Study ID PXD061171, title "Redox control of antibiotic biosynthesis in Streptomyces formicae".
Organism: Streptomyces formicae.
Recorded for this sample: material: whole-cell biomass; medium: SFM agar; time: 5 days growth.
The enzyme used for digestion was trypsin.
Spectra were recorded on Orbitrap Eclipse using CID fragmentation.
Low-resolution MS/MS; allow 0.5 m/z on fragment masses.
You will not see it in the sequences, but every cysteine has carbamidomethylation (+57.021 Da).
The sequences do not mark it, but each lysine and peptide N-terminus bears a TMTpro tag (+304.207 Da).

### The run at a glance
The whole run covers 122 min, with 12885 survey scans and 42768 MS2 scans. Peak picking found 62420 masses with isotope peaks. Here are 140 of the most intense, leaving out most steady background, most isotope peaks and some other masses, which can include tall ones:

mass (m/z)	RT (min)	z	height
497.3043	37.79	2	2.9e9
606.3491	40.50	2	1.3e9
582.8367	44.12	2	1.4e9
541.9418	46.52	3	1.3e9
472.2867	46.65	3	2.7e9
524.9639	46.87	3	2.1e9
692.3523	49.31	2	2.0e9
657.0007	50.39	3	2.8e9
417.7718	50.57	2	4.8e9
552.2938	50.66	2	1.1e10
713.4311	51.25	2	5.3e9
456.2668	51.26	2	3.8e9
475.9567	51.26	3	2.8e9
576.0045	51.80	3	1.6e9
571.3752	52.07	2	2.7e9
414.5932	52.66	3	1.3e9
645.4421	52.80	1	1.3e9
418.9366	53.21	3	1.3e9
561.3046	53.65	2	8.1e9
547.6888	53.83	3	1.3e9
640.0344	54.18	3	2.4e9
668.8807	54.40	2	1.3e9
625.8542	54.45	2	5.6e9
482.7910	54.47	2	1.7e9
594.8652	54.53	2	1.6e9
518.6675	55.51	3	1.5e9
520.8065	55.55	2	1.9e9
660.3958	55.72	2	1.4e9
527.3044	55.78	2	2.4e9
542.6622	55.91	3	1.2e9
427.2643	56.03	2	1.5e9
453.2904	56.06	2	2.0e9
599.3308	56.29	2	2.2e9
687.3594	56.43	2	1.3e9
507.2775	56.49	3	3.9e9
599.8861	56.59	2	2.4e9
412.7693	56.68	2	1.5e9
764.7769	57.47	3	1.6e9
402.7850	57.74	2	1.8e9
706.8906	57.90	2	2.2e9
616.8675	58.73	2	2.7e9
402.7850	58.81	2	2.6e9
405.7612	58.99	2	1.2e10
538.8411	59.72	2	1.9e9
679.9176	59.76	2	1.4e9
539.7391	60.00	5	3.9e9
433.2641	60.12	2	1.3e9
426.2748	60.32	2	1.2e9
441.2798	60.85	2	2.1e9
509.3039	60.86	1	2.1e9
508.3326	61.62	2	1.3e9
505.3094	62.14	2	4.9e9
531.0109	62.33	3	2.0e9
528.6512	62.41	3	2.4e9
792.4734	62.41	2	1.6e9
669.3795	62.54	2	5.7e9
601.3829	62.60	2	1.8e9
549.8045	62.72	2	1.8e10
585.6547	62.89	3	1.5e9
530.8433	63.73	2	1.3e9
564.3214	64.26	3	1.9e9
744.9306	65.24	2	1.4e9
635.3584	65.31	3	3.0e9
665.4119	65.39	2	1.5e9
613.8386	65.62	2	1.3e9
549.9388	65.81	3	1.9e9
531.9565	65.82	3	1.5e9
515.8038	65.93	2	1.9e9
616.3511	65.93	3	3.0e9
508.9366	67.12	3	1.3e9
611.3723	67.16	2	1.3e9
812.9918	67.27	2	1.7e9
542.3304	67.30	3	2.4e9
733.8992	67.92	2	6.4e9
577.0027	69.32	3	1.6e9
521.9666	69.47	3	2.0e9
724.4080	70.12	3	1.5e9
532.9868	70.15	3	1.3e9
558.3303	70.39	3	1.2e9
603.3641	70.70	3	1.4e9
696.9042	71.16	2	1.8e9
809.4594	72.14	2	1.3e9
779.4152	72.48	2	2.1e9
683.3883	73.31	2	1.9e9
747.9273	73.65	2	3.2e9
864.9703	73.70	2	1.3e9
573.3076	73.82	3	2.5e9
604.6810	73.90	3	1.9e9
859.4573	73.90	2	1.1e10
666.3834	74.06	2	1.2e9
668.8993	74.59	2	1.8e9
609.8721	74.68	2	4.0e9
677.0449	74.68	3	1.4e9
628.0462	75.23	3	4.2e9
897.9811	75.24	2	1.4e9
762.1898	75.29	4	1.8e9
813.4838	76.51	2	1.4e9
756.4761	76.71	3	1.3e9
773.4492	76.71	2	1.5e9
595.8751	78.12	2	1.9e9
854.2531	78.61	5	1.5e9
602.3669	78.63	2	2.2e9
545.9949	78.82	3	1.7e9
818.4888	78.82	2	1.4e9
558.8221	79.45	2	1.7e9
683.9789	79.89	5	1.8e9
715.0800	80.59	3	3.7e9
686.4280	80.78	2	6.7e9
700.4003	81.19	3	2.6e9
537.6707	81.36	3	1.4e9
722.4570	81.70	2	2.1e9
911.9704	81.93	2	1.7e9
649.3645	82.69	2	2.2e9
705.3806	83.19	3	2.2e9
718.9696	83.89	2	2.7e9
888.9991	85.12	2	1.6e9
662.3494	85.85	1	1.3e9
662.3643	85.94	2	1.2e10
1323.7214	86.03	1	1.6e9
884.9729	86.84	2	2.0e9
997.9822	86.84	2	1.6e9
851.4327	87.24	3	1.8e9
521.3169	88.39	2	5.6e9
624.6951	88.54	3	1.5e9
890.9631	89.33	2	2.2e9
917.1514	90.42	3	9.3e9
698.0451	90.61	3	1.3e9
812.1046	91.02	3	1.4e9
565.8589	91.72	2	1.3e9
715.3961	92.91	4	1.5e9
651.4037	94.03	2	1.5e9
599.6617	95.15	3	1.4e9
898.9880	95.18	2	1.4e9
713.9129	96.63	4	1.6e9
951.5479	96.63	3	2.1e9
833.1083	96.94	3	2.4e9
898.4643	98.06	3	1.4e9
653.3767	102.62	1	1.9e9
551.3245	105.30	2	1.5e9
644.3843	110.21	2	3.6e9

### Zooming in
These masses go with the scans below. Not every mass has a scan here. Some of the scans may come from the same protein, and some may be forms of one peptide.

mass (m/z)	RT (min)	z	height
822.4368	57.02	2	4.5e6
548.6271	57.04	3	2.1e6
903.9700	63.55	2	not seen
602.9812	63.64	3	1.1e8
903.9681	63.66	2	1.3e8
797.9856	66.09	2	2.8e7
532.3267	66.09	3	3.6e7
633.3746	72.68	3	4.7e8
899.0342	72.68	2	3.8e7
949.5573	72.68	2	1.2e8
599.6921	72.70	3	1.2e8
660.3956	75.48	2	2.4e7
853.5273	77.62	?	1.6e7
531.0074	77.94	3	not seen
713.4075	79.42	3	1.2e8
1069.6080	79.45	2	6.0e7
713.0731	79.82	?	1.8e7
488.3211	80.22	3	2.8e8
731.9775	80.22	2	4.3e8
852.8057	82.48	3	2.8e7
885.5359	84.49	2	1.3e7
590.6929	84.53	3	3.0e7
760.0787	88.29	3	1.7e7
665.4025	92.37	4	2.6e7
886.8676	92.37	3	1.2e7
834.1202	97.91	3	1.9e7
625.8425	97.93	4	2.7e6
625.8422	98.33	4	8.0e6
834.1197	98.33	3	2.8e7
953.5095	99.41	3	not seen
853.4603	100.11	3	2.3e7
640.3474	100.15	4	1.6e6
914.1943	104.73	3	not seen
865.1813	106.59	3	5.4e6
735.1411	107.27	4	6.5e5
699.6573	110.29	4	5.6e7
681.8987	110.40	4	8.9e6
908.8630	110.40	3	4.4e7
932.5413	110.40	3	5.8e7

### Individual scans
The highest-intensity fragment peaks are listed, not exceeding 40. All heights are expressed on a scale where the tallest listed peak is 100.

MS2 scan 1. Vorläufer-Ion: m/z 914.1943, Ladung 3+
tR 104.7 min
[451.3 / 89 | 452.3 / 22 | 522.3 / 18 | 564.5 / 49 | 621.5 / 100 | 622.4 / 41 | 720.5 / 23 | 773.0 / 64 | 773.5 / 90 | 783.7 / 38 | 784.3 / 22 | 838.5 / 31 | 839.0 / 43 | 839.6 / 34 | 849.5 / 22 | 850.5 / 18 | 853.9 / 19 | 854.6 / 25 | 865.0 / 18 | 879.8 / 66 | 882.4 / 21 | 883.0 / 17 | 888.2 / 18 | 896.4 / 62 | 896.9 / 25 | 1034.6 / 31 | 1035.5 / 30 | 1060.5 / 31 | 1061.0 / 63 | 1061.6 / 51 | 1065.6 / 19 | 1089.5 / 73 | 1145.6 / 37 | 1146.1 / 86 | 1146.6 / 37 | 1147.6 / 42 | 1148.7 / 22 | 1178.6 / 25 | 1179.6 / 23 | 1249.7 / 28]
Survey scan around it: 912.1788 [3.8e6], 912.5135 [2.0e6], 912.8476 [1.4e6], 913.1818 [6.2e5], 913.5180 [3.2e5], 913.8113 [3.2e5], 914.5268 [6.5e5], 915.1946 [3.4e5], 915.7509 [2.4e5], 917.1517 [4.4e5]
Assigned peaks: 451.3 [y1 +K]; 564.5 [y2 +L]; 621.5 [y3 +G]; 720.5 [y4 +V]; 849.5 [y5 +E]; 1065.6 [y7 +SE]; 1178.6 [y8 +I]; 853.9 [y14^2]; 1034.6 [b7]; 1147.6 [b8 +L]; 838.5 [b14^2]; 882.4 [b15^2 +S]; 1061.0 [b18^2 +EEV]; 1089.5 [b19^2 +G]; 773.0 [b13-18^2]; 1145.6 [b20^2 or y20^2]; 1148.7 [b8+i]; 1179.6 [y8+i]
Putative peptide: M[+15.9949]LGDIAILTGGTVISEEVGLK, 0.99

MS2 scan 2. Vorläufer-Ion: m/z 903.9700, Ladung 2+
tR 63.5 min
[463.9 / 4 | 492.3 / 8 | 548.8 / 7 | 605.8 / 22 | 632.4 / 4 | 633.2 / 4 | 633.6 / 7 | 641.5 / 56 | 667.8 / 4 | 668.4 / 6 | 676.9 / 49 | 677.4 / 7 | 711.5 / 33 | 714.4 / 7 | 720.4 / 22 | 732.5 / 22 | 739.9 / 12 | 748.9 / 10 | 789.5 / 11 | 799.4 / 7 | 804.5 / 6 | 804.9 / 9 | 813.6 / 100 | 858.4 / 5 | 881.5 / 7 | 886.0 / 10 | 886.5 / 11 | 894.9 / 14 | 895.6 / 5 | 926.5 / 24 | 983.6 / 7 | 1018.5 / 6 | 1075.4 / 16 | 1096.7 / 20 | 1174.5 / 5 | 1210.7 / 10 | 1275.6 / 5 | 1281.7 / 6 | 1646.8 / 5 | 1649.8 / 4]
Assigned peaks: 711.5 [y7]; 881.5 [y9 +GL]; 1018.5 [y10 +H]; 1075.4 [y11 +G]; 1174.5 [y12 +V]; 1275.6 [y13 +T]; 633.6 [b3 +NLT]; 732.5 [b4 +V]; 789.5 [b5 +G]; 926.5 [b6 +H]; 983.6 [b7 +G]; 1096.7 [b8 +L]; 548.8 [b8^2]; 1210.7 [b9 +N]; 605.8 [b9^2]; 1281.7 [b10 +A]; 641.5 [b10^2]; 676.9 [b11^2 +A]; 720.4 [b12^2 +S]; 748.9 [b13^2 +G]; 813.6 [b14^2 +E]; 714.4 [b4-18]; 739.9 [b13-18^2]; 894.9 [precursor-18^2]
Putative peptide: NLTVGHGLNAASGEY, 0.99

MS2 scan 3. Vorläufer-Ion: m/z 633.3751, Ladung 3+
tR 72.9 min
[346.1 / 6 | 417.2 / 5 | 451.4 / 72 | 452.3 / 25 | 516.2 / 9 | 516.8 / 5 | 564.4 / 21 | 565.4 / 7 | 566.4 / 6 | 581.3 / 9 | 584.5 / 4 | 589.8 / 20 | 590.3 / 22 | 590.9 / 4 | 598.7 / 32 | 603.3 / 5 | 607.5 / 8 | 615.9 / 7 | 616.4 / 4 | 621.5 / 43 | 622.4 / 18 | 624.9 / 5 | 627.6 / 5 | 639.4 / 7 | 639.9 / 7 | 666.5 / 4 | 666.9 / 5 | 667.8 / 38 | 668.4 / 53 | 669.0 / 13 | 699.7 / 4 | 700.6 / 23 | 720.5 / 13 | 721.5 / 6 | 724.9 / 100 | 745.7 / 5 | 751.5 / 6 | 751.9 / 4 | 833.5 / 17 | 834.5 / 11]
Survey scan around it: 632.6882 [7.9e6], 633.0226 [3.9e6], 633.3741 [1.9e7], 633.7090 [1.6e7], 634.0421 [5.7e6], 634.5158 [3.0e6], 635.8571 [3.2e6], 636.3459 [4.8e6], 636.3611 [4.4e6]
Against scan 1, the neutral mass is about 842.46 Da lighter. The peaks in common include that scan's y1, y2 and y3. Shifted by that mass, divided by the ion's charge: scan 1's b19^2 to 667.8 (b11^2 here).
Assigned peaks: 451.4 [y1 +K]; 564.4 [y2 +L]; 621.5 [y3 +G]; 833.5 [b6]; 667.8 [b11^2]; 724.9 [b12^2 +L]; 603.3 [b4-18]; 516.2 [b8-18^2]; 589.8 [y8^2 or b9^2]; 720.5 [y4 or b5]; 452.3 [y1+i]; 565.4 [y2+i]; 622.4 [y3+i]; 834.5 [b6+i]
Putative peptide: TGGTVISEEVGLK, 0.80; else another sequence or form, 0.20

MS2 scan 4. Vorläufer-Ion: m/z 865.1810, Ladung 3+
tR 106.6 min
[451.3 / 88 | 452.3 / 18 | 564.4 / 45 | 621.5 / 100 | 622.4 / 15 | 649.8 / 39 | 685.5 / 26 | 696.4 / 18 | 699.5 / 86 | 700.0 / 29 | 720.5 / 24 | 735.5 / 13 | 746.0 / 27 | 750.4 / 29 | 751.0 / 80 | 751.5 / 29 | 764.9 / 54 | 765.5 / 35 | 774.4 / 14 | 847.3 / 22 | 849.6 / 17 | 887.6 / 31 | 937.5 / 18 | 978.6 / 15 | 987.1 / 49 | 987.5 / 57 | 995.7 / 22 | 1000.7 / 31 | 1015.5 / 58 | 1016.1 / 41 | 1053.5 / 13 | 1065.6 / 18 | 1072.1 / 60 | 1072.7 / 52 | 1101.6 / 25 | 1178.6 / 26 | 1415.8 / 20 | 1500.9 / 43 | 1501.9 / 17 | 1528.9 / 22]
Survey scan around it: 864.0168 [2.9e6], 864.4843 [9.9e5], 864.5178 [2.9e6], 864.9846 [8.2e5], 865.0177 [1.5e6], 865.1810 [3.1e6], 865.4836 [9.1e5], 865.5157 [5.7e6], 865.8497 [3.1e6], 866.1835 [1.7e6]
Compared with scan 1, the neutral mass is about 147.04 Da lighter. Shared peaks include that scan's y1, y2, y3, y4, y5, y7 and y8. Moved by the same mass, divided by the ion's charge: scan 1's b7 to 887.6 (b6 here), b8 to 1000.7 (b7 here), b14^2 to 764.9 (b13^2 here), b18^2 to 987.5 (b17^2 here), b19^2 to 1015.5 (b18^2 here).
Assigned peaks: 451.3 [y1 +K]; 564.4 [y2 +L]; 621.5 [y3 +G]; 720.5 [y4 +V]; 849.6 [y5 +E]; 978.6 [y6 +E]; 1065.6 [y7 +S]; 1178.6 [y8 +I]; 774.4 [b5]; 887.6 [b6 +I]; 1000.7 [b7 +L]; 1101.6 [b8 +T]; 1415.8 [b12]; 1528.9 [b13 +I]; 764.9 [b13^2]; 937.5 [b16^2 +SEE]; 987.5 [b17^2 +V]; 1015.5 [b18^2 +G]; 1072.1 [b19^2 +L]; 685.5 [b4-18]; 649.8 [b11-18^2]; 699.5 [b12-18^2]; 452.3 [y1+i]; 622.4 [y3+i]
Putative peptide: LGDIAILTGGTVISEEVGLK, 0.99

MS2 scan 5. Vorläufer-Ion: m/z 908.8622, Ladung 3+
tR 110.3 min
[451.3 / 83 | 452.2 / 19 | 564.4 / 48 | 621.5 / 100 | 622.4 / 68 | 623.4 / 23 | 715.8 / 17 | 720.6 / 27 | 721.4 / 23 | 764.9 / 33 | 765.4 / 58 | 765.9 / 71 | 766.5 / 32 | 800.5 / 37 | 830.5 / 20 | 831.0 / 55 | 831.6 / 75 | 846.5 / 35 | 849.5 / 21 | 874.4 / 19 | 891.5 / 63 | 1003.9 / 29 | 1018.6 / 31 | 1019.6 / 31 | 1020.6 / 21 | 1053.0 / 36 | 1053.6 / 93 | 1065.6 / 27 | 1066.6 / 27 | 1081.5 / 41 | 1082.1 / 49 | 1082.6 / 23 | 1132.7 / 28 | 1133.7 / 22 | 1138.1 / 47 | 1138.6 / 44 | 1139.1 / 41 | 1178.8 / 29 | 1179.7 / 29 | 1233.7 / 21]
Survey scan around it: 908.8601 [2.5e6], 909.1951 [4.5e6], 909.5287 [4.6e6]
Compared with scan 1, this peptide measures about 16.00 Da lighter. Recurring here: that scan's y1, y2, y3, y4, y5, y7 and y8. Shifted by that mass, divided by the ion's charge: that scan's b7 to 1018.6, b14^2 to 831.0, b15^2 to 874.4, b18^2 to 1053.0, b19^2 to 1081.5.
Assigned peaks: 451.3 [y1 +K]; 564.4 [y2 +L]; 621.5 [y3 +G]; 720.6 [y4 +V]; 849.5 [y5 +E]; 1065.6 [y7 +SE]; 1178.8 [y8 +I]; 1018.6 [b7]; 831.0 [b14^2]; 874.4 [b15^2 +S]; 1053.0 [b18^2 +EEV]; 1081.5 [b19^2 +G]; 1138.1 [b20^2 +L]; 452.2 [y1+i]
Putative peptide: MLGDIAILTGGTVISEEVGLK, 0.90

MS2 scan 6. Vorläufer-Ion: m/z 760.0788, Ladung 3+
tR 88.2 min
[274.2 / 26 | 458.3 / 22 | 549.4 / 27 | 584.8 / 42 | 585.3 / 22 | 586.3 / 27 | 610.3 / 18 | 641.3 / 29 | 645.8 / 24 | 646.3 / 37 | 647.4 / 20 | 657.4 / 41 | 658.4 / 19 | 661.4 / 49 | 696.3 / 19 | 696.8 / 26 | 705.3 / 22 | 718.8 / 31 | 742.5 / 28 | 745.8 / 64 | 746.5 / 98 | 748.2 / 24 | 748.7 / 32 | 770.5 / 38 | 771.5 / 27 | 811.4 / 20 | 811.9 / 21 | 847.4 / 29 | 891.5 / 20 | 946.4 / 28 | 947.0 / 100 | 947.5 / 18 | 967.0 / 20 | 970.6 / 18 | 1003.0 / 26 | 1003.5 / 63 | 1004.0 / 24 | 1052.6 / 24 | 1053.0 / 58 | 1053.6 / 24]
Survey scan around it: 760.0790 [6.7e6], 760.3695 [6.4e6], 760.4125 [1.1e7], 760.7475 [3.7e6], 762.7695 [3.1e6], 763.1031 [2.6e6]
Assigned peaks: 274.2 [y2 +VR]; 458.3 [y4 +AL]; 586.3 [y5 +Q]; 657.4 [y6 +A]; 770.5 [y7 +L]; 970.6 [y9 +TV]; 811.9 [b14^2]; 847.4 [b15^2 +A]; 947.0 [b17^2 +QA]; 1003.5 [b18^2 +L]; 1053.0 [b19^2 +V]; 610.3 [b10-18^2]; 645.8 [b11-18^2]; 696.3 [b12-18^2]; 745.8 [b13-18^2]; 705.3 [b4 or b12^2]; 658.4 [y6+i]
Putative peptide: DDVAGDGTTTATVLAQALVR, 0.90

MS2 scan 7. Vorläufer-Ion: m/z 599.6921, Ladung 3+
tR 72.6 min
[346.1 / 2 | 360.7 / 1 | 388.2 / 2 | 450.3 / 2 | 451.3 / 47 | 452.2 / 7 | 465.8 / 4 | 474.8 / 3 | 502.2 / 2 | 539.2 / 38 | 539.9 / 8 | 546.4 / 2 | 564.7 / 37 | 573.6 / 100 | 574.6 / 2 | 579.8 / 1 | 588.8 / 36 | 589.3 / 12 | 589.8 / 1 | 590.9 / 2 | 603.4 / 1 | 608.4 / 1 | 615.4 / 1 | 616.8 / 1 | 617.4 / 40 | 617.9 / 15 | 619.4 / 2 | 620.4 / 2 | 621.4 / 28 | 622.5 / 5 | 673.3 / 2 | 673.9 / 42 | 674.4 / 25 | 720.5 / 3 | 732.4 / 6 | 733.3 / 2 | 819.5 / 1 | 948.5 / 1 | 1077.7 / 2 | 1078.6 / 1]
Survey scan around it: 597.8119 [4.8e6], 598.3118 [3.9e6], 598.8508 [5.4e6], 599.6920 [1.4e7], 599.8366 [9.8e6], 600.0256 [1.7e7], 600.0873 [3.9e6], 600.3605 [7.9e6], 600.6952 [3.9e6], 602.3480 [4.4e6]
Against scan 4, the neutral mass is about 796.47 Da lighter. Recurring here: that scan's y1, y3 and y4. Moved by the same mass, divided by the ion's charge: scan 4's b12 to 619.4 (b4 here), b13 to 732.4 (b5 here), b16^2 to 539.2 (b8^2 here), b17^2 to 588.8 (b9^2 here), b18^2 to 617.4 (b10^2 here).
Assigned peaks: 451.3 [y1 +K]; 621.4 [y3 +GL]; 720.5 [y4 +V]; 619.4 [b4]; 732.4 [b5 +I]; 819.5 [b6 +S]; 948.5 [b7 +E]; 474.8 [b7^2]; 1077.7 [b8 +E]; 539.2 [b8^2]; 588.8 [b9^2 +V]; 617.4 [b10^2 +G]; 673.9 [b11^2 +L]; 465.8 [b7-18^2]; 452.2 [y1+i]; 622.5 [y3+i]; 733.3 [b5+i]; 1078.6 [b8+i]
Putative peptide: GGTVISEEVGLK, 0.99

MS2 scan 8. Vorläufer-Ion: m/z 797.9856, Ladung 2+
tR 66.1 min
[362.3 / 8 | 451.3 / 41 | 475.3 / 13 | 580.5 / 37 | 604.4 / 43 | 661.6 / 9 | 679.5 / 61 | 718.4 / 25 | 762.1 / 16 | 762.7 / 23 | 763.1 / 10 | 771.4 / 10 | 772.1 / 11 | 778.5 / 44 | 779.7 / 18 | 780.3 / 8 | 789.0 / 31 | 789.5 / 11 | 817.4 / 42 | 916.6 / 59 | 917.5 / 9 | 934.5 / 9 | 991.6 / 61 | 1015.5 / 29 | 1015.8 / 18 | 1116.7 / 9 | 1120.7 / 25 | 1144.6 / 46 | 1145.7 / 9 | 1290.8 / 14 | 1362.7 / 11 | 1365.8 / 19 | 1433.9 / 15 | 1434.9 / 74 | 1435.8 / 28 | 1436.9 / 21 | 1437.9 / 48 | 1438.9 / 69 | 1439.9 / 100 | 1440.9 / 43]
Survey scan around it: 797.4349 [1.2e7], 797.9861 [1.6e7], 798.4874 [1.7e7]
Assigned peaks: 451.3 [y1 +K]; 580.5 [y2 +E]; 679.5 [y3 +V]; 778.5 [y4 +V]; 934.5 [y6 +GV]; 991.6 [y7 +G]; 1120.7 [y8 +E]; 362.3 [b1 +G]; 475.3 [b2 +L]; 604.4 [b3 +E]; 718.4 [b5 +GG]; 817.4 [b6 +V]; 916.6 [b7 +V]; 1015.5 [b8 +V]; 1144.6 [b9 +E]; 1116.7 [a9]; 661.6 [b4 or y3-18]; 789.0 [precursor-18^2]; 779.7 [y4+i]; 1145.7 [b9+i]
Putative peptide: GLEGGVVVEK, 0.99

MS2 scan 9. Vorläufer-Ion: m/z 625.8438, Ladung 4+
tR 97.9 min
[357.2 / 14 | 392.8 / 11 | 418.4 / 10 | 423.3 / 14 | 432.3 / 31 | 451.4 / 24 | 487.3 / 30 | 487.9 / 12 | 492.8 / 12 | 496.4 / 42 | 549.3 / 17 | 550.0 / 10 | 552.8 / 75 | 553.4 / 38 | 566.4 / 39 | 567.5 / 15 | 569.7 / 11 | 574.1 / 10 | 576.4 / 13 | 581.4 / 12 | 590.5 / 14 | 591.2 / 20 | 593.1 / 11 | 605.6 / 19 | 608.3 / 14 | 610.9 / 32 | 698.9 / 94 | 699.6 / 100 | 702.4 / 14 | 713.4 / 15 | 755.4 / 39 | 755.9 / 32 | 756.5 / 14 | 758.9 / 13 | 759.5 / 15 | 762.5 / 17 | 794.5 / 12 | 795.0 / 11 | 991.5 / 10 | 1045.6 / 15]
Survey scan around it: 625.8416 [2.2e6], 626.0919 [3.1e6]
Assigned peaks: 451.4 [y1 +K]; 566.4 [y2 +D]; 713.4 [y3 +M[+15.9949]]; 357.2 [y3^2]; 392.8 [y4^2 +A]; 492.8 [y6^2 +AE]; 698.9 [y10^2]; 755.4 [y11^2 +I]; 418.4 [b1 +I]; 576.4 [b3 +SA]; 762.5 [b5 +AD]; 432.3 [b6^2 +T]; 991.5 [b7 +Q]; 496.4 [b7^2]; 581.4 [b9^2 +IG]; 702.4 [b11^2 +EL]; 758.9 [b12^2 +I]; 794.5 [b13^2 +A]; 487.3 [b2-18]; 549.3 [y2-17 or y7^2]; 567.5 [y2+i]
Putative peptide: ISAADTQIGELIAEAM[+15.9949]DK, 0.99

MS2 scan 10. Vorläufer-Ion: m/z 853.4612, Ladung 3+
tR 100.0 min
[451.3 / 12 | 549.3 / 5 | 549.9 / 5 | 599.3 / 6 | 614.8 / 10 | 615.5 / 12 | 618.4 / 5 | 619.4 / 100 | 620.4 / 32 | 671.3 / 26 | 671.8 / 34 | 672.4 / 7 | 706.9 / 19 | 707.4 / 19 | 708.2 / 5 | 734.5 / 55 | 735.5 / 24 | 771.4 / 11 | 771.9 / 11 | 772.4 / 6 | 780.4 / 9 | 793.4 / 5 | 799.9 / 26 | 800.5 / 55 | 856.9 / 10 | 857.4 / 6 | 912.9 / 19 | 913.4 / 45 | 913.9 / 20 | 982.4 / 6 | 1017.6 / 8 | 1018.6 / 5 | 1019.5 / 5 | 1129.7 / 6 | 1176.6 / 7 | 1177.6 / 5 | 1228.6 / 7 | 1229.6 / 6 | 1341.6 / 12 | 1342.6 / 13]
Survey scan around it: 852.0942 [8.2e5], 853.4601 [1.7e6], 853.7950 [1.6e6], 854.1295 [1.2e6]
Assigned peaks: 451.3 [y1 +K]; 619.4 [y3 +PA]; 734.5 [y4 +D]; 1017.6 [y7 +GIL]; 982.4 [b7]; 549.3 [b8^2 +D]; 1228.6 [b9 +M]; 614.8 [b9^2]; 1341.6 [b10 +I]; 671.8 [b10^2]; 706.9 [b11^2 +A]; 771.4 [b12^2 +E]; 799.9 [b13^2 +G]; 856.9 [b14^2 +I]; 913.4 [b15^2 +L]; 1129.7 [y8-17]; 620.4 [y3+i]; 735.5 [y4+i]; 1018.6 [y7+i]; 1229.6 [b9+i]
Putative peptide: AASGEYVDMIAEGILDPAK, 0.90

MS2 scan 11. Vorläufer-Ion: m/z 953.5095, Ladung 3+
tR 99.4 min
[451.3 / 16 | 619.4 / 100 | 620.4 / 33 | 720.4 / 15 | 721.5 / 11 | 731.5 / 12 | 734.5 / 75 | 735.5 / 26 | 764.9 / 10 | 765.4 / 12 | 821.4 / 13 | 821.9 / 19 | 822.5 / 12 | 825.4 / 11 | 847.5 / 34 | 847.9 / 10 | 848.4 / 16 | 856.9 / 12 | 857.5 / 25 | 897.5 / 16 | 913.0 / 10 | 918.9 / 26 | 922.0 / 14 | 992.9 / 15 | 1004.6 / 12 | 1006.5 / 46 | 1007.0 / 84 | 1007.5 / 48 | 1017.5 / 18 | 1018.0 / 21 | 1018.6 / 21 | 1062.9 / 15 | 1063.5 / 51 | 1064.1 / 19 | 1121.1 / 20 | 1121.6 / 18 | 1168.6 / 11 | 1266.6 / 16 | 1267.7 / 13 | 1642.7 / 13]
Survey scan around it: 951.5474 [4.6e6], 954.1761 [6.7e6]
Compared with scan 10, this peptide measures about 300.14 Da heavier. Shared peaks include that scan's y1, y3, y4 and y7. Shifted by that mass, divided by the ion's charge: that scan's b9^2 to 764.9 (b12^2 here), b10^2 to 821.9 (b13^2 here), b11^2 to 856.9 (b14^2 here), b14^2 to 1007.0 (b17^2 here).
Assigned peaks: 451.3 [y1 +K]; 619.4 [y3 +PA]; 734.5 [y4 +D]; 847.5 [y5 +L]; 1017.5 [y7 +GI]; 992.9 [y15^2]; 731.5 [b5]; 1004.6 [b8 +SGE]; 1266.6 [b10 +YV]; 764.9 [b12^2 +DM[+15.9949]]; 821.9 [b13^2 +I]; 856.9 [b14^2 +A]; 1007.0 [b17^2 +EGI]; 1062.9 [b18^2 +L]; 1121.1 [b19^2 +D]; 847.9 [b14-18^2]; 620.4 [y3+i]; 735.5 [y4+i]; 1267.7 [b10+i]
Putative peptide: GLNAASGEYVDM[+15.9949]IAEGILDPAK, 0.90

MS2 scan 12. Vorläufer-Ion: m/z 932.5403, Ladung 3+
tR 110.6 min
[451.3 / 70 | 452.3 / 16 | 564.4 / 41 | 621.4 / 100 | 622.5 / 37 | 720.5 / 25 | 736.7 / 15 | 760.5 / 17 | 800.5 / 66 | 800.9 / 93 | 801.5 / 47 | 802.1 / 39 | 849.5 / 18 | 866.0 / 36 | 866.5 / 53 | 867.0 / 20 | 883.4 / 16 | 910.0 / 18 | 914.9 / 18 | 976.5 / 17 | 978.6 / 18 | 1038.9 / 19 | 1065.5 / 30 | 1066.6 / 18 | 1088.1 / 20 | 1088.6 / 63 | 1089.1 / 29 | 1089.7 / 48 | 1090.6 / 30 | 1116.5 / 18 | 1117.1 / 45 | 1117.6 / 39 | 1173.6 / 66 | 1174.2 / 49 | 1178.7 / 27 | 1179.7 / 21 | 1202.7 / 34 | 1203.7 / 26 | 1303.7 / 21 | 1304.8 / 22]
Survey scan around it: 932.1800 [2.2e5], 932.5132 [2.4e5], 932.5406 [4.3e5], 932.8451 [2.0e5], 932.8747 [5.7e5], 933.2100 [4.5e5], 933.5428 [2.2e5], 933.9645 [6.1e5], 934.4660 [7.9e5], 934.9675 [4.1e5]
Against scan 5, this peptide measures about 71.03 Da heavier. The two peak together, so the shorter may have broken off the longer in the ion source. Recurring here: scan 5's y1, y2, y3, y4, y5, y7 and y8. Moved by the same mass, divided by the ion's charge: that scan's b14^2 to 866.5 (b15^2 here), b18^2 to 1088.1 (b19^2 here), b19^2 to 1117.1 (b20^2 here), b20^2 to 1173.6 (b21^2 here).
Assigned peaks: 451.3 [y1 +K]; 564.4 [y2 +L]; 621.4 [y3 +G]; 720.5 [y4 +V]; 849.5 [y5 +E]; 978.6 [y6 +E]; 1065.5 [y7 +S]; 1178.7 [y8 +I]; 976.5 [b7]; 1202.7 [b9 +IL]; 1303.7 [b10 +T]; 866.5 [b15^2]; 1038.9 [b18^2 +SEE]; 1088.1 [b19^2 +V]; 1117.1 [b20^2 +G]; 1173.6 [b21^2 +L]; 800.5 [b14-18^2]; 452.3 [y1+i]; 622.5 [y3+i]; 1066.6 [y7+i]; 1179.7 [y8+i]; 1203.7 [b9+i]
Putative peptide: AMLGDIAILTGGTVISEEVGLK, 0.99

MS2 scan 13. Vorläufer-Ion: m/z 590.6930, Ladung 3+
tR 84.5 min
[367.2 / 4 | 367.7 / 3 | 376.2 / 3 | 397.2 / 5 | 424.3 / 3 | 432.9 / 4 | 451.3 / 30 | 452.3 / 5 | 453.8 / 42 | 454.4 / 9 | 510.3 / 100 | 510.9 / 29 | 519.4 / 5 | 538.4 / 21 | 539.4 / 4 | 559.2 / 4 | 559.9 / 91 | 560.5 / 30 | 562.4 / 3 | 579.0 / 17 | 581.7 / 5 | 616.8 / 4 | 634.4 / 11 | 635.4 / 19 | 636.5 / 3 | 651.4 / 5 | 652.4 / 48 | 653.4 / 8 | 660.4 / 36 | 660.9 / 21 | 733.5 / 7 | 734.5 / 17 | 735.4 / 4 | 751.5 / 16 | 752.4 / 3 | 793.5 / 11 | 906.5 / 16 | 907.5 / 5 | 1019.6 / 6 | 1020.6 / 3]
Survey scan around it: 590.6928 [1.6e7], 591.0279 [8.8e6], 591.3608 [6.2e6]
Assigned peaks: 451.3 [y1 +K]; 538.4 [y2 +S]; 652.4 [y3 +N]; 751.5 [y4 +V]; 376.2 [y4^2]; 432.9 [y5^2 +I]; 793.5 [b4]; 906.5 [b5 +L]; 453.8 [b5^2]; 1019.6 [b6 +I]; 510.3 [b6^2]; 559.9 [b7^2 +V]; 616.8 [b8^2 +N]; 660.4 [b9^2 +S]; 634.4 [y3-18]; 635.4 [y3-17]; 733.5 [y4-18]; 734.5 [y4-17]; 651.4 [b9-18^2]; 452.3 [y1+i]; 539.4 [y2+i]; 636.5 [y3-17+i]; 653.4 [y3+i]; 735.4 [y4-17+i]; 752.4 [y4+i]; 907.5 [b5+i]; 1020.6 [b6+i]
Putative peptide: DPYILIVNSK, 0.99

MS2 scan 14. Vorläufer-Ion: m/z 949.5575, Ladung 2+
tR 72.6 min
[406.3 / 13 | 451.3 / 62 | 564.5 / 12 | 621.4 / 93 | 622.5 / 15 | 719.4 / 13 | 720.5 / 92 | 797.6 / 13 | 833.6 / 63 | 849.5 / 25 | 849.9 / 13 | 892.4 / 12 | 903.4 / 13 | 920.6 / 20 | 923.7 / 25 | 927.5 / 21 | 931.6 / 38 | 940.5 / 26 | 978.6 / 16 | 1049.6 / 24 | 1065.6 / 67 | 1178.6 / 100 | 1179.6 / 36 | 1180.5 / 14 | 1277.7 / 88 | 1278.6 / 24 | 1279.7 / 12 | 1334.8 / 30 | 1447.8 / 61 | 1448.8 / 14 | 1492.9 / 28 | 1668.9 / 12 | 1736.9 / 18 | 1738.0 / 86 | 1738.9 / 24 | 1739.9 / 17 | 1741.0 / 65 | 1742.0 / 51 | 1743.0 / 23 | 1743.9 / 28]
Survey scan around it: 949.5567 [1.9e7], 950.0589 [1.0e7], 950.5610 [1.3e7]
Against scan 7, the neutral mass is about 101.05 Da heavier. The two peak together, so the shorter may have broken off the longer in the ion source. Recurring here: scan 7's y1 and y3. Moved by the same mass: that scan's b5 to 833.6 (b6 here), b6 to 920.6 (b7 here), b7 to 1049.6 (b8 here).
Assigned peaks: 451.3 [y1 +K]; 564.5 [y2 +L]; 621.4 [y3 +G]; 849.5 [y5 +EV]; 978.6 [y6 +E]; 1065.6 [y7 +S]; 1492.9 [y12]; 406.3 [b1 +T]; 833.6 [b6]; 920.6 [b7 +S]; 1049.6 [b8 +E]; 1334.8 [b11 +EVG]; 1447.8 [b12 +L]; 720.5 [y4 or b5]; 1178.6 [y8 or b9]; 1277.7 [y9 or b10]; 940.5 [precursor-18^2]; 622.5 [y3+i]; 1448.8 [b12+i]
Putative peptide: TGGTVISEEVGLK, 0.99

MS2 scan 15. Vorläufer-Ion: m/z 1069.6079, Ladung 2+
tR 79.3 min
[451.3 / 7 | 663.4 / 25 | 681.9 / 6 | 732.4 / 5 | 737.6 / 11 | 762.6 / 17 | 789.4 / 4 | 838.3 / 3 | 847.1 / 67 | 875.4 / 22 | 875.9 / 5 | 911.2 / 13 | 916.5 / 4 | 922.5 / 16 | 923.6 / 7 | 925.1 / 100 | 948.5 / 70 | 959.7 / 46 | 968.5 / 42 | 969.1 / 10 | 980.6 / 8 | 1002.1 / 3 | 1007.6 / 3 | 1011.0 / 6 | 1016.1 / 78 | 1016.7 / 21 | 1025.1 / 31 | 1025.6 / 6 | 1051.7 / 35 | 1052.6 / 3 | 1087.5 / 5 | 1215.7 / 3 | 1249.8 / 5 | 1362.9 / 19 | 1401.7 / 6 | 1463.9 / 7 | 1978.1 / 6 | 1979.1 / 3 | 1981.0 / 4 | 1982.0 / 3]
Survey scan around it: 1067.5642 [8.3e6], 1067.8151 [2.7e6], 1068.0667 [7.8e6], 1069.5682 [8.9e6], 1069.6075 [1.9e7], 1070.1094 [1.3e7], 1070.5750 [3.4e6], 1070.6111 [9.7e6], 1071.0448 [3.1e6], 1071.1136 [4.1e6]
Assigned peaks: 1087.5 [y11]; 1215.7 [y13 +GA]; 1401.7 [y14 +W]; 737.6 [b1 +K]; 923.6 [b2 +W]; 980.6 [b3 +G]; 1051.7 [b4 +A]; 1249.8 [b6 +PT]; 1362.9 [b7 +I]; 681.9 [b7^2]; 1463.9 [b8 +T]; 732.4 [b8^2]; 789.4 [b9^2 +N]; 847.1 [b10^2 +D]; 875.4 [b11^2 +G]; 925.1 [b12^2 +V]; 968.5 [b13^2 +S]; 1025.1 [b14^2 +I]; 959.7 [b13-18^2]; 1016.1 [b14-18^2]; 1052.6 [b4+i]
Putative peptide: KWGAPTITNDGVSIA, 0.99

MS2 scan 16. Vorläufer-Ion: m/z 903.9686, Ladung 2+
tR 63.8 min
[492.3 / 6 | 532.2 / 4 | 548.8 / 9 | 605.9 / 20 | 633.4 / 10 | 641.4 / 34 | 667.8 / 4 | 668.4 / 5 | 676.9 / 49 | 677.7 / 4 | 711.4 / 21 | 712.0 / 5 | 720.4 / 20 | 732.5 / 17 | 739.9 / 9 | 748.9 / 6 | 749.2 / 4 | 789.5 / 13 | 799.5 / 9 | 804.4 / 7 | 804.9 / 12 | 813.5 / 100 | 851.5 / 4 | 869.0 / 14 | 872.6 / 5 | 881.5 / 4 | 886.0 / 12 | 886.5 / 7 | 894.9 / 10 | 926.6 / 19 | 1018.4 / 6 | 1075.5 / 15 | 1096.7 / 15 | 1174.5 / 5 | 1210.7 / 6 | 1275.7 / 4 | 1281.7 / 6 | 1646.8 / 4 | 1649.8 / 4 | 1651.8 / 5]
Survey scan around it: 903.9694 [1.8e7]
The same precursor as scan 2 and at about the same time. Shared peaks include that scan's b12^2, b14^2, y7, y9, y10, y11, y12 and y13.
Assigned peaks: 711.4 [y7]; 881.5 [y9 +GL]; 1018.4 [y10 +H]; 1075.5 [y11 +G]; 1174.5 [y12 +V]; 1275.7 [y13 +T]; 532.2 [b2 +NL]; 633.4 [b3 +T]; 732.5 [b4 +V]; 789.5 [b5 +G]; 926.6 [b6 +H]; 492.3 [b7^2 +G]; 1096.7 [b8 +L]; 548.8 [b8^2]; 1210.7 [b9 +N]; 605.9 [b9^2]; 1281.7 [b10 +A]; 641.4 [b10^2]; 676.9 [b11^2 +A]; 720.4 [b12^2 +S]; 813.5 [b14^2 +GE]; 894.9 [precursor-18^2]
Putative peptide: NLTVGHGLNAASGEY, 0.99

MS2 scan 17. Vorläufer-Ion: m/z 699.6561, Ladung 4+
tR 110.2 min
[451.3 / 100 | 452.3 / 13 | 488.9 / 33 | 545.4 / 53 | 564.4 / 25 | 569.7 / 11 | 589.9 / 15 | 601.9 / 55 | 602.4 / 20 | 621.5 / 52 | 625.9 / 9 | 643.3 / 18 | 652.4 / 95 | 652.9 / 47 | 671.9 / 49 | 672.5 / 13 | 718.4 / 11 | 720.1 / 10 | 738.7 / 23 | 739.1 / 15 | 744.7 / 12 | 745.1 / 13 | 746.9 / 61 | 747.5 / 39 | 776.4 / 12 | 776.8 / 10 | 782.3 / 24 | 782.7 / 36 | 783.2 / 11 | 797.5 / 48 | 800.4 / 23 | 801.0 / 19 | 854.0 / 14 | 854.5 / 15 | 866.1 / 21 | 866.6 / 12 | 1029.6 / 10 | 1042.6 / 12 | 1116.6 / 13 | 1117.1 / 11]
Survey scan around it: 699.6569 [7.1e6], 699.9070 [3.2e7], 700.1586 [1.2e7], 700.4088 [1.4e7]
Same neutral mass as scan 12, in a different charge state and at about the same time. The peaks in common include that scan's b15^2, b20^2, y1, y2 and y3.
Assigned peaks: 451.3 [y1 +K]; 564.4 [y2 +L]; 621.5 [y3 +G]; 589.9 [y8^2]; 718.4 [y11^2 +GTV]; 746.9 [y12^2 +G]; 797.5 [y13^2 +T]; 854.5 [y14^2 +L]; 866.1 [b15^2]; 1116.6 [b20^2]; 602.4 [b3-18]; 671.9 [b11-18^2]; 800.4 [b14-18^2]; 1029.6 [b18-18^2]; 452.3 [y1+i]
Putative peptide: AMLGDIAILTGGTVISEEVGLK, 0.90

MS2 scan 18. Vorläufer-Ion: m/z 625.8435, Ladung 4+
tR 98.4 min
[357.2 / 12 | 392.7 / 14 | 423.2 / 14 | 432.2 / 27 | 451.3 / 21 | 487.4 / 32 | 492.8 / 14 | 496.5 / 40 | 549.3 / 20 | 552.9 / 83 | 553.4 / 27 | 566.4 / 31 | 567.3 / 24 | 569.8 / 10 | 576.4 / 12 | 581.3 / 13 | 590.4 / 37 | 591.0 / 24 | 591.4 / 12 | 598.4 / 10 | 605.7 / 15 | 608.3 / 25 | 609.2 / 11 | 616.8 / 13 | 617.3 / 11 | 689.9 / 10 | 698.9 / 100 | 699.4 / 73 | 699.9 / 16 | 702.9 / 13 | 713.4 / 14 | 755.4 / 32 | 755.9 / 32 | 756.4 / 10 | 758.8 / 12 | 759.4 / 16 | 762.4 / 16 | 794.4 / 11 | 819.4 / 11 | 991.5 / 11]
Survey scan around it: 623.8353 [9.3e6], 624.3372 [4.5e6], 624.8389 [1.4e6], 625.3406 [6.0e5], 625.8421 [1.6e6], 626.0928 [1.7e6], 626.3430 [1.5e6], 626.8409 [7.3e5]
The same precursor as scan 9 and at about the same time. Recurring here: that scan's y1, y2, y3, y3^2, y4^2, y6^2, y10^2 and y11^2.
Assigned peaks: 451.3 [y1 +K]; 566.4 [y2 +D]; 713.4 [y3 +M[+15.9949]]; 357.2 [y3^2]; 392.7 [y4^2 +A]; 492.8 [y6^2 +AE]; 698.9 [y10^2]; 755.4 [y11^2 +I]; 819.4 [y12^2 +Q]; 576.4 [b3 +ISA]; 762.4 [b5 +AD]; 991.5 [b7 +TQ]; 496.5 [b7^2]; 552.9 [b8^2 +I]; 581.3 [b9^2 +G]; 759.4 [b12^2 +ELI]; 794.4 [b13^2 +A]; 487.4 [b2-18]; 549.3 [y2-17 or y7^2]
Putative peptide: ISAADTQIGELIAEAM[+15.9949]DK, 0.99

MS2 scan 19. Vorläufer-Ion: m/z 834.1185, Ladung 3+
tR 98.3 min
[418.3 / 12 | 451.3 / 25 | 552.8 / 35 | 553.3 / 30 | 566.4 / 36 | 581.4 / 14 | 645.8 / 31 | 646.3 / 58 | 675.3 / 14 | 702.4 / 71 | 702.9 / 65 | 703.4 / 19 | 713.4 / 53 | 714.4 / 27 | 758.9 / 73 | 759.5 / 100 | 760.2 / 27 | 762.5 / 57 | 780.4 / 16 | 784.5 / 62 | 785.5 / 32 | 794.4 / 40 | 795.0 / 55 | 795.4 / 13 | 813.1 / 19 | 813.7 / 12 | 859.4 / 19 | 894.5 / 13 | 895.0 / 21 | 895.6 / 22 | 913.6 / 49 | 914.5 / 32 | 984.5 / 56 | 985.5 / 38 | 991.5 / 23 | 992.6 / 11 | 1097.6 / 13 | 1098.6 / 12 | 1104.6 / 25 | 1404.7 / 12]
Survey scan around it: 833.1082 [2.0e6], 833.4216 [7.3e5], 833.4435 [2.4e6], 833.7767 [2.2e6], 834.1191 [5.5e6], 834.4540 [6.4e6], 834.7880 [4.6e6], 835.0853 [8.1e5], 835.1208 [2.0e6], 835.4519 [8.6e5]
Same neutral mass as scan 18, in a different charge state and at about the same time. Recurring here: scan 18's b5, b7, b9^2, b12^2, b13^2, y1, y2 and y3.
Assigned peaks: 451.3 [y1 +K]; 566.4 [y2 +D]; 713.4 [y3 +M[+15.9949]]; 784.5 [y4 +A]; 913.6 [y5 +E]; 984.5 [y6 +A]; 1097.6 [y7 +I]; 418.3 [b1 +I]; 762.5 [b5]; 991.5 [b7 +TQ]; 1104.6 [b8 +I]; 581.4 [b9^2 +G]; 646.3 [b10^2 +E]; 702.4 [b11^2 +L]; 758.9 [b12^2 +I]; 794.4 [b13^2 +A]; 859.4 [b14^2 +E]; 895.0 [b15^2 +A]; 714.4 [y3+i]; 785.5 [y4+i]; 914.5 [y5+i]; 985.5 [y6+i]; 992.6 [b7+i]
Putative peptide: ISAADTQIGELIAEAM[+15.9949]DK, 0.99

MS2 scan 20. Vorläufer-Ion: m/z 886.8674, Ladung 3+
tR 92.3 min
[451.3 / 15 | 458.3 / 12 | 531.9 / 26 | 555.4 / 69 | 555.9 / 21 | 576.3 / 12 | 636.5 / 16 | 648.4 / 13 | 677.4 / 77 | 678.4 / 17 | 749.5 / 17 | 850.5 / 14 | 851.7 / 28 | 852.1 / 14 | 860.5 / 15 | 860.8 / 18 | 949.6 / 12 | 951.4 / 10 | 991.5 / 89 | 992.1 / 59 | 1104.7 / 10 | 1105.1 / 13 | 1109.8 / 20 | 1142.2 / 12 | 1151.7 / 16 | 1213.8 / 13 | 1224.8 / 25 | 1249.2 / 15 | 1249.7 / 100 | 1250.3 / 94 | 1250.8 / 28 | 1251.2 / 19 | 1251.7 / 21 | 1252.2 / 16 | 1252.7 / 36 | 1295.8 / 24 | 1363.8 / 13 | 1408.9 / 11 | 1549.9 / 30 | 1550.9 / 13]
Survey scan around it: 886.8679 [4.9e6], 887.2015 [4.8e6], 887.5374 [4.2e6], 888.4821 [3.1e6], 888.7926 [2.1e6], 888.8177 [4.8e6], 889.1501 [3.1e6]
Assigned peaks: 451.3 [y1 +K]; 677.4 [y3 +PE]; 1109.8 [y4 +K]; 555.4 [y4^2]; 1224.8 [y5 +D]; 1295.8 [y6 +A]; 648.4 [y6^2]; 1408.9 [y7 +I]; 1142.2 [y15^2]; 636.5 [b3 +ALF]; 749.5 [b4 +L]; 850.5 [b5 +T]; 1151.7 [b8 +TEA]; 576.3 [b8^2]; 1363.8 [b10 +VI]; 1549.9 [b12 +AD]; 991.5 [b13^2 +K]; 1104.7 [b15^2 +PE]; 678.4 [y3+i]; 1550.9 [b12+i]
Putative peptide: ALFLTTEAVIADKPEK, 0.99

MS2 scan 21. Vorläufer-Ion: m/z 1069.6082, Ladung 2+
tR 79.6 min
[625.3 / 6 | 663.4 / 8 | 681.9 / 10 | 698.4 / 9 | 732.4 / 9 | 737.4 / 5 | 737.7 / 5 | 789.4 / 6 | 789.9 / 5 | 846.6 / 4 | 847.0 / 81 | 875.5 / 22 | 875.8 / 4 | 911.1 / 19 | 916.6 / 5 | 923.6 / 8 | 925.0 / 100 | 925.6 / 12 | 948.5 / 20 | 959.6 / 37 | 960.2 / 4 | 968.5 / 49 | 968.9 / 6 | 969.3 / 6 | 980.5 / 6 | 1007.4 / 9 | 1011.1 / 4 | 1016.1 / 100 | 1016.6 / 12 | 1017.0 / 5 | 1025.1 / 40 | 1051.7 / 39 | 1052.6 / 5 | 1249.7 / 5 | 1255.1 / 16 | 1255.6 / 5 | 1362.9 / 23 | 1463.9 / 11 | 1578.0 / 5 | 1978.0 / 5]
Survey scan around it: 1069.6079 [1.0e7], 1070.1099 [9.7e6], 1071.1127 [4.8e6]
Same precursor as scan 15 and at about the same time. Shared peaks include scan 15's b8, b8^2, b9^2, b10^2, b11^2, b12^2, b13^2 and b14^2.
Assigned peaks: 737.4 [b1 +K]; 923.6 [b2 +W]; 980.5 [b3 +G]; 1051.7 [b4 +A]; 1249.7 [b6 +PT]; 1362.9 [b7 +I]; 681.9 [b7^2]; 1463.9 [b8 +T]; 732.4 [b8^2]; 1578.0 [b9 +N]; 789.4 [b9^2]; 847.0 [b10^2 +D]; 875.5 [b11^2 +G]; 925.0 [b12^2 +V]; 968.5 [b13^2 +S]; 1025.1 [b14^2 +I]; 959.6 [b13-18^2]; 1016.1 [b14-18^2]; 1052.6 [b4+i]
Putative peptide: KWGAPTITNDGVSIA, 0.99

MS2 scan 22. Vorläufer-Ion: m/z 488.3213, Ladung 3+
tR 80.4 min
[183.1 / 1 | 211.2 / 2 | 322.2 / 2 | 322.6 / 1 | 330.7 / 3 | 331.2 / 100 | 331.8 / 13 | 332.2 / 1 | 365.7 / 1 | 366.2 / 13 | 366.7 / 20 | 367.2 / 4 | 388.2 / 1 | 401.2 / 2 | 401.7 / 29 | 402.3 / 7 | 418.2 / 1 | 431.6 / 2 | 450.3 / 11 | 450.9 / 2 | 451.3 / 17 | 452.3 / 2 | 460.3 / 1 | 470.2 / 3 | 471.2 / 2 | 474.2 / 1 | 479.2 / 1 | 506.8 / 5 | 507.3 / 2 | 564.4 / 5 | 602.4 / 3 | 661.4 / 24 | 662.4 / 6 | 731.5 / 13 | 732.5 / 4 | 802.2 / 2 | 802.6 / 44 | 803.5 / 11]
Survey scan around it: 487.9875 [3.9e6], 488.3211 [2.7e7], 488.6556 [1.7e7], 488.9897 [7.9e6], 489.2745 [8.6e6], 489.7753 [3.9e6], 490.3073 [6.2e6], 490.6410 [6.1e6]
Assigned peaks: 451.3 [y1 +K]; 564.4 [y2 +L]; 661.4 [y3 +P]; 331.2 [y3^2]; 602.4 [b3 +LAL]; 731.5 [b4 +E]; 366.2 [b4^2]; 802.6 [b5 +A]; 401.7 [b5^2]; 450.3 [b6^2 +P]; 506.8 [b7^2 +L]; 452.3 [y1+i]; 662.4 [y3+i]; 803.5 [b5+i]
Putative peptide: LALEAPLK, 0.99

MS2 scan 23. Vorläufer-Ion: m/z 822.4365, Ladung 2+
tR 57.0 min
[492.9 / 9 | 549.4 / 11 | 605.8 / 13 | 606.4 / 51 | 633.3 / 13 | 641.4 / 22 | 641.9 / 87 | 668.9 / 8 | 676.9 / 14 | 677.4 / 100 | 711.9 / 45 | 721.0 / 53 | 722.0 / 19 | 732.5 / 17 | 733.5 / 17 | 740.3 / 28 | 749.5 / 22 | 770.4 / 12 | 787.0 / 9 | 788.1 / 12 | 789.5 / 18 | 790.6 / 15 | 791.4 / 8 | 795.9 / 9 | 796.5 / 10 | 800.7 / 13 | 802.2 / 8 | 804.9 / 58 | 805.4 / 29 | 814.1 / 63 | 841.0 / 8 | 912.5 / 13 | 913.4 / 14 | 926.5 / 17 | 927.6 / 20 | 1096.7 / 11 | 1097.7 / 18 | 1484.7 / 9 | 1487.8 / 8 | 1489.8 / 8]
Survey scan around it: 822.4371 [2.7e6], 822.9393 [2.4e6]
Compared with scan 16, the neutral mass is about 163.06 Da lighter. Recurring here: that scan's b3, b4, b5, b6, b8 and b10^2. Shifted by that mass: that scan's y11 to 912.5 (y10 here).
Assigned peaks: 912.5 [y10]; 633.3 [b3 +NLT]; 732.5 [b4 +V]; 789.5 [b5 +G]; 926.5 [b6 +H]; 1096.7 [b8 +GL]; 641.4 [b10^2 +NA]
Putative peptide: NLTVGHGLNAASGE, 0.99

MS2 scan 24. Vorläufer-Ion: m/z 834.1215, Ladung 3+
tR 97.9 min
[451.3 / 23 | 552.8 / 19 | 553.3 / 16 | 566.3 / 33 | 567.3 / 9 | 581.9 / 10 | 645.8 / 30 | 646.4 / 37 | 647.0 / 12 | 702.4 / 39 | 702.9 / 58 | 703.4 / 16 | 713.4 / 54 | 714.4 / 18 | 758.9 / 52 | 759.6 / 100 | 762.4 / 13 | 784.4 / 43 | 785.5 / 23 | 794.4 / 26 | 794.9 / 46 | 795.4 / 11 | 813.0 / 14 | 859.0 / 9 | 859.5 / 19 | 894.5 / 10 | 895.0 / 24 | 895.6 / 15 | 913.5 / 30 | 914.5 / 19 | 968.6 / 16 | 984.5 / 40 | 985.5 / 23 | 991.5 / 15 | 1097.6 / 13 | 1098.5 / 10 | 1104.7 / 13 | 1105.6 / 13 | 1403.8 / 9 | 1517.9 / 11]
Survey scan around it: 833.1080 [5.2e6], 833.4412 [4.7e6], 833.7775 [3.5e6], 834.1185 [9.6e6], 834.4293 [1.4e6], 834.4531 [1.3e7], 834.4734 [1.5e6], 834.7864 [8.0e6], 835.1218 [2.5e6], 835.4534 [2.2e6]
The same neutral mass as scan 18, at another charge and at about the same time. Recurring here: scan 18's b5, b7, b8^2, b12^2, y1, y2 and y3.
Assigned peaks: 451.3 [y1 +K]; 566.3 [y2 +D]; 713.4 [y3 +M[+15.9949]]; 784.4 [y4 +A]; 913.5 [y5 +E]; 984.5 [y6 +A]; 1097.6 [y7 +I]; 762.4 [b5]; 991.5 [b7 +TQ]; 1104.7 [b8 +I]; 552.8 [b8^2]; 645.8 [b10^2 +GE]; 1403.8 [b11 +L]; 702.4 [b11^2]; 758.9 [b12^2 +I]; 794.9 [b13^2 +A]; 859.0 [b14^2 +E]; 895.0 [b15^2 +A]; 567.3 [y2+i]; 714.4 [y3+i]; 785.5 [y4+i]; 914.5 [y5+i]; 985.5 [y6+i]; 1098.5 [y7+i]
Putative peptide: ISAADTQIGELIAEAM[+15.9949]DK, 0.99

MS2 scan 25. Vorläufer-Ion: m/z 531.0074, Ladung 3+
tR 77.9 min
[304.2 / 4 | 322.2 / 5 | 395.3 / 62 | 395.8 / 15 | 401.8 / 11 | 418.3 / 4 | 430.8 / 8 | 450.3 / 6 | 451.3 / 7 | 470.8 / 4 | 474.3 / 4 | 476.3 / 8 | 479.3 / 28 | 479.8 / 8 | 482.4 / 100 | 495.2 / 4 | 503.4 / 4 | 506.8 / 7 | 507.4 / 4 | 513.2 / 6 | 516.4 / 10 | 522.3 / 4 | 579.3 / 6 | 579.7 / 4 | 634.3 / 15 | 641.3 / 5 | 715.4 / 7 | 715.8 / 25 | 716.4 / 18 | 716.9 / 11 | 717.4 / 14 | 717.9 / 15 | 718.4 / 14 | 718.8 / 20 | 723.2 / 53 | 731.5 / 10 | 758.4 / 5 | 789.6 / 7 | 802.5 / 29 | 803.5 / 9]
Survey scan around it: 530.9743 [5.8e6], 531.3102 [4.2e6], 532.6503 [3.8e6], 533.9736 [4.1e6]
Relative to scan 22, the neutral mass is about 128.06 Da heavier. The peaks in common include scan 22's b4, b5, b5^2, b6^2 and b7^2. Shifted by that mass, divided by the ion's charge: scan 22's y1 to 579.3 (y2 here), y3 to 789.6 (y4 here), y3^2 to 395.3 (y4^2 here).
Assigned peaks: 579.3 [y2 +KQ]; 789.6 [y4 +PL]; 395.3 [y4^2]; 430.8 [y5^2 +A]; 495.2 [y6^2 +E]; 418.3 [b1 +L]; 731.5 [b4 +ALE]; 802.5 [b5 +A]; 401.8 [b5^2]; 450.3 [b6^2 +P]; 506.8 [b7^2 +L]; 723.2 [b8^2 +K]; 803.5 [b5+i]
Putative peptide: LALEAPLKQ, 0.99

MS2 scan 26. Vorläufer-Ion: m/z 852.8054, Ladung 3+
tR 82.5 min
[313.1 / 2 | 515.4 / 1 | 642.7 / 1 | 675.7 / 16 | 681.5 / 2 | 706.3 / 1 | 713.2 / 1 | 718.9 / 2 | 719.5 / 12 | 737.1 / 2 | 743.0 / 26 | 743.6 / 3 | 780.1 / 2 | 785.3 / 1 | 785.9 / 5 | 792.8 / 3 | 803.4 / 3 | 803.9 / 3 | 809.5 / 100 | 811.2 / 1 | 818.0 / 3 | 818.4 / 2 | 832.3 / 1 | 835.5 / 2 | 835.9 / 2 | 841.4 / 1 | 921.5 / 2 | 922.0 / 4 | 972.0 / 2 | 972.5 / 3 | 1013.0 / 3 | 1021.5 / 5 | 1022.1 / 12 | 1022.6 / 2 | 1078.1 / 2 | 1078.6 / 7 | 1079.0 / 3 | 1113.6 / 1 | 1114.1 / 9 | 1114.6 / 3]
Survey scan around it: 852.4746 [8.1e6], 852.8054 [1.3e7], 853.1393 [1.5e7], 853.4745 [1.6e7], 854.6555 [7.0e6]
Assigned peaks: 1021.5 [b15^2]; 1114.1 [b17^2 +LA]
Putative peptide: KTDDVAGDGTTTATVLAQAL, 0.90

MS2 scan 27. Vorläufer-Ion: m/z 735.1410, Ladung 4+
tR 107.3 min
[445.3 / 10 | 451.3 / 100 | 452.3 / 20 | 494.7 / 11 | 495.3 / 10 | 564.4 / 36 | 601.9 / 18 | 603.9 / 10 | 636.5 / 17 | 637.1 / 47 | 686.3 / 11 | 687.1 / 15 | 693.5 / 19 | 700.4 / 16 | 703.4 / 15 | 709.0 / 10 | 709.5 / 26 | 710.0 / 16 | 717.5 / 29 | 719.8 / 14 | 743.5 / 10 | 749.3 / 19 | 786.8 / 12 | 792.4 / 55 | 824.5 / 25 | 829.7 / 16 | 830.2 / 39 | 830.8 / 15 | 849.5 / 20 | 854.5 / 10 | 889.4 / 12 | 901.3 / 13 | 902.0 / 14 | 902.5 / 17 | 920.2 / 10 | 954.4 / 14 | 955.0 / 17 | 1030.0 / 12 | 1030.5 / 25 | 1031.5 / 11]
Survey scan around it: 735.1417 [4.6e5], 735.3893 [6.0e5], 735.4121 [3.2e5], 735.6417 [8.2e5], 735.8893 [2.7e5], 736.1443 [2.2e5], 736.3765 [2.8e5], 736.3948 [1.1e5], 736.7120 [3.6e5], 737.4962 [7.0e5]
Assigned peaks: 451.3 [y1 +K]; 564.4 [y2 +L]; 693.5 [y3 +E]; 703.4 [b4]; 889.4 [b5 +W]; 452.3 [y1+i]
Putative peptide: DLVAWVENWNEGEVEVAELK, 0.90

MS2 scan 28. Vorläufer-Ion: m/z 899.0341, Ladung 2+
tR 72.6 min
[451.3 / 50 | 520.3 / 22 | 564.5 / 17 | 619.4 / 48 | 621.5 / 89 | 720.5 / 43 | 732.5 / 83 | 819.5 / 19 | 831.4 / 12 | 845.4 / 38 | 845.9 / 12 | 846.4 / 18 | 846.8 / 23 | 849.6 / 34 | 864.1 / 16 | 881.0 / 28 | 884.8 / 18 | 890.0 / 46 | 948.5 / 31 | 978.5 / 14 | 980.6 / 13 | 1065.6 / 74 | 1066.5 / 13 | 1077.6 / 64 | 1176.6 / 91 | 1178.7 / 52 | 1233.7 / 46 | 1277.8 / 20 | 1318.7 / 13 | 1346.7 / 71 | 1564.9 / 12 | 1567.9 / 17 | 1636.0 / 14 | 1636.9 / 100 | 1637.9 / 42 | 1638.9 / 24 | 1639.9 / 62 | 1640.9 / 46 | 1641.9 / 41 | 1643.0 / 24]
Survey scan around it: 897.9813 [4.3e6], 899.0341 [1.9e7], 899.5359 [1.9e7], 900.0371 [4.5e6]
The same neutral mass as scan 7, at another charge and at about the same time. Shared peaks include that scan's b4, b5, b6, b7, b8, y1, y3 and y4.
Assigned peaks: 451.3 [y1 +K]; 564.5 [y2 +L]; 621.5 [y3 +G]; 720.5 [y4 +V]; 849.6 [y5 +E]; 978.5 [y6 +E]; 1065.6 [y7 +S]; 1178.7 [y8 +I]; 1277.8 [y9 +V]; 520.3 [b3 +GGT]; 619.4 [b4 +V]; 732.5 [b5 +I]; 819.5 [b6 +S]; 948.5 [b7 +E]; 1077.6 [b8 +E]; 1176.6 [b9 +V]; 1233.7 [b10 +G]; 1346.7 [b11 +L]; 1318.7 [a11]; 890.0 [precursor-18^2]; 1066.5 [y7+i]
Putative peptide: GGTVISEEVGLK, 0.99

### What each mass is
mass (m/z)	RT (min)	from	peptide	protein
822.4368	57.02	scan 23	NLTVGHGLNAASGE	groEL
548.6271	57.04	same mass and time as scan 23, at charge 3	NLTVGHGLNAASGE	groEL
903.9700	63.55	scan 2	NLTVGHGLNAASGEY	groEL
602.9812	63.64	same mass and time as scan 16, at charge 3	NLTVGHGLNAASGEY	groEL
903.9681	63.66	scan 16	NLTVGHGLNAASGEY	groEL
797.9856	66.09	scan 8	GLEGGVVVEK	groEL
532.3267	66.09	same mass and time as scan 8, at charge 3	GLEGGVVVEK	groEL
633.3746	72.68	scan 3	TGGTVISEEVGLK (uncertain)	groEL, if the peptide is right
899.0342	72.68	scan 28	GGTVISEEVGLK	groEL
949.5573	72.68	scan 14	TGGTVISEEVGLK	groEL
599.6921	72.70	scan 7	GGTVISEEVGLK	groEL
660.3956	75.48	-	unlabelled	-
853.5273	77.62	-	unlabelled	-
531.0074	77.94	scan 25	LALEAPLKQ	groEL
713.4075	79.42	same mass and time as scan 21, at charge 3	KWGAPTITNDGVSIA	groEL
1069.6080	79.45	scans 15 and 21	KWGAPTITNDGVSIA	groEL
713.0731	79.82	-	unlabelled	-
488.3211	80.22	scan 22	LALEAPLK	groEL
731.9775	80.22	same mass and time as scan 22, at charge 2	LALEAPLK	groEL
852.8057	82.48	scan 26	KTDDVAGDGTTTATVLAQAL	groEL
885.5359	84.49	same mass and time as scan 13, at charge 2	DPYILIVNSK	groEL
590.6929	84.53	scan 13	DPYILIVNSK	groEL
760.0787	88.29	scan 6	DDVAGDGTTTATVLAQALVR	groEL
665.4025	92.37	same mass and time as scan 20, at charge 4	ALFLTTEAVIADKPEK	groEL
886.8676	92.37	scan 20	ALFLTTEAVIADKPEK	groEL
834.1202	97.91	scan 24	ISAADTQIGELIAEAM[+15.9949]DK	groEL
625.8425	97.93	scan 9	ISAADTQIGELIAEAM[+15.9949]DK	groEL
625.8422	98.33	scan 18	ISAADTQIGELIAEAM[+15.9949]DK	groEL
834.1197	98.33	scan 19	ISAADTQIGELIAEAM[+15.9949]DK	groEL
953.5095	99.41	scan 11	GLNAASGEYVDM[+15.9949]IAEGILDPAK	groEL
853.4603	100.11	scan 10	AASGEYVDMIAEGILDPAK	groEL
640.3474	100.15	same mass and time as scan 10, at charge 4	AASGEYVDMIAEGILDPAK	groEL
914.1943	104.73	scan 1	M[+15.9949]LGDIAILTGGTVISEEVGLK	groEL
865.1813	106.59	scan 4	LGDIAILTGGTVISEEVGLK	groEL
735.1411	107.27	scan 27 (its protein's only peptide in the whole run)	DLVAWVENWNEGEVEVAELK	Carrier domain-containing protein (A0A291Q1B4) (rests on one peptide)
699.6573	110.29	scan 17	AMLGDIAILTGGTVISEEVGLK	groEL
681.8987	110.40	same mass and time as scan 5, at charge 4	MLGDIAILTGGTVISEEVGLK	groEL
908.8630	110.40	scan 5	MLGDIAILTGGTVISEEVGLK	groEL
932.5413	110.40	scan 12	AMLGDIAILTGGTVISEEVGLK	groEL

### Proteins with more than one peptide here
- Scans 1, 2, 4, 5, 6, 7, 8, 9, 10, 11, 12, 13, 14, 15, 16, 17, 18, 19, 20, 21, 22, 23, 24, 25, 26 and 28: 18 peptides of Chaperonin GroEL (groEL, A0A291QB28). These scans cover residues 42-56, 79-100, 149-166, 215-224, 285-306, 442-450, 456-465, 468-495 and 509-524 of its 541 residues. Scan 3 may belong here too.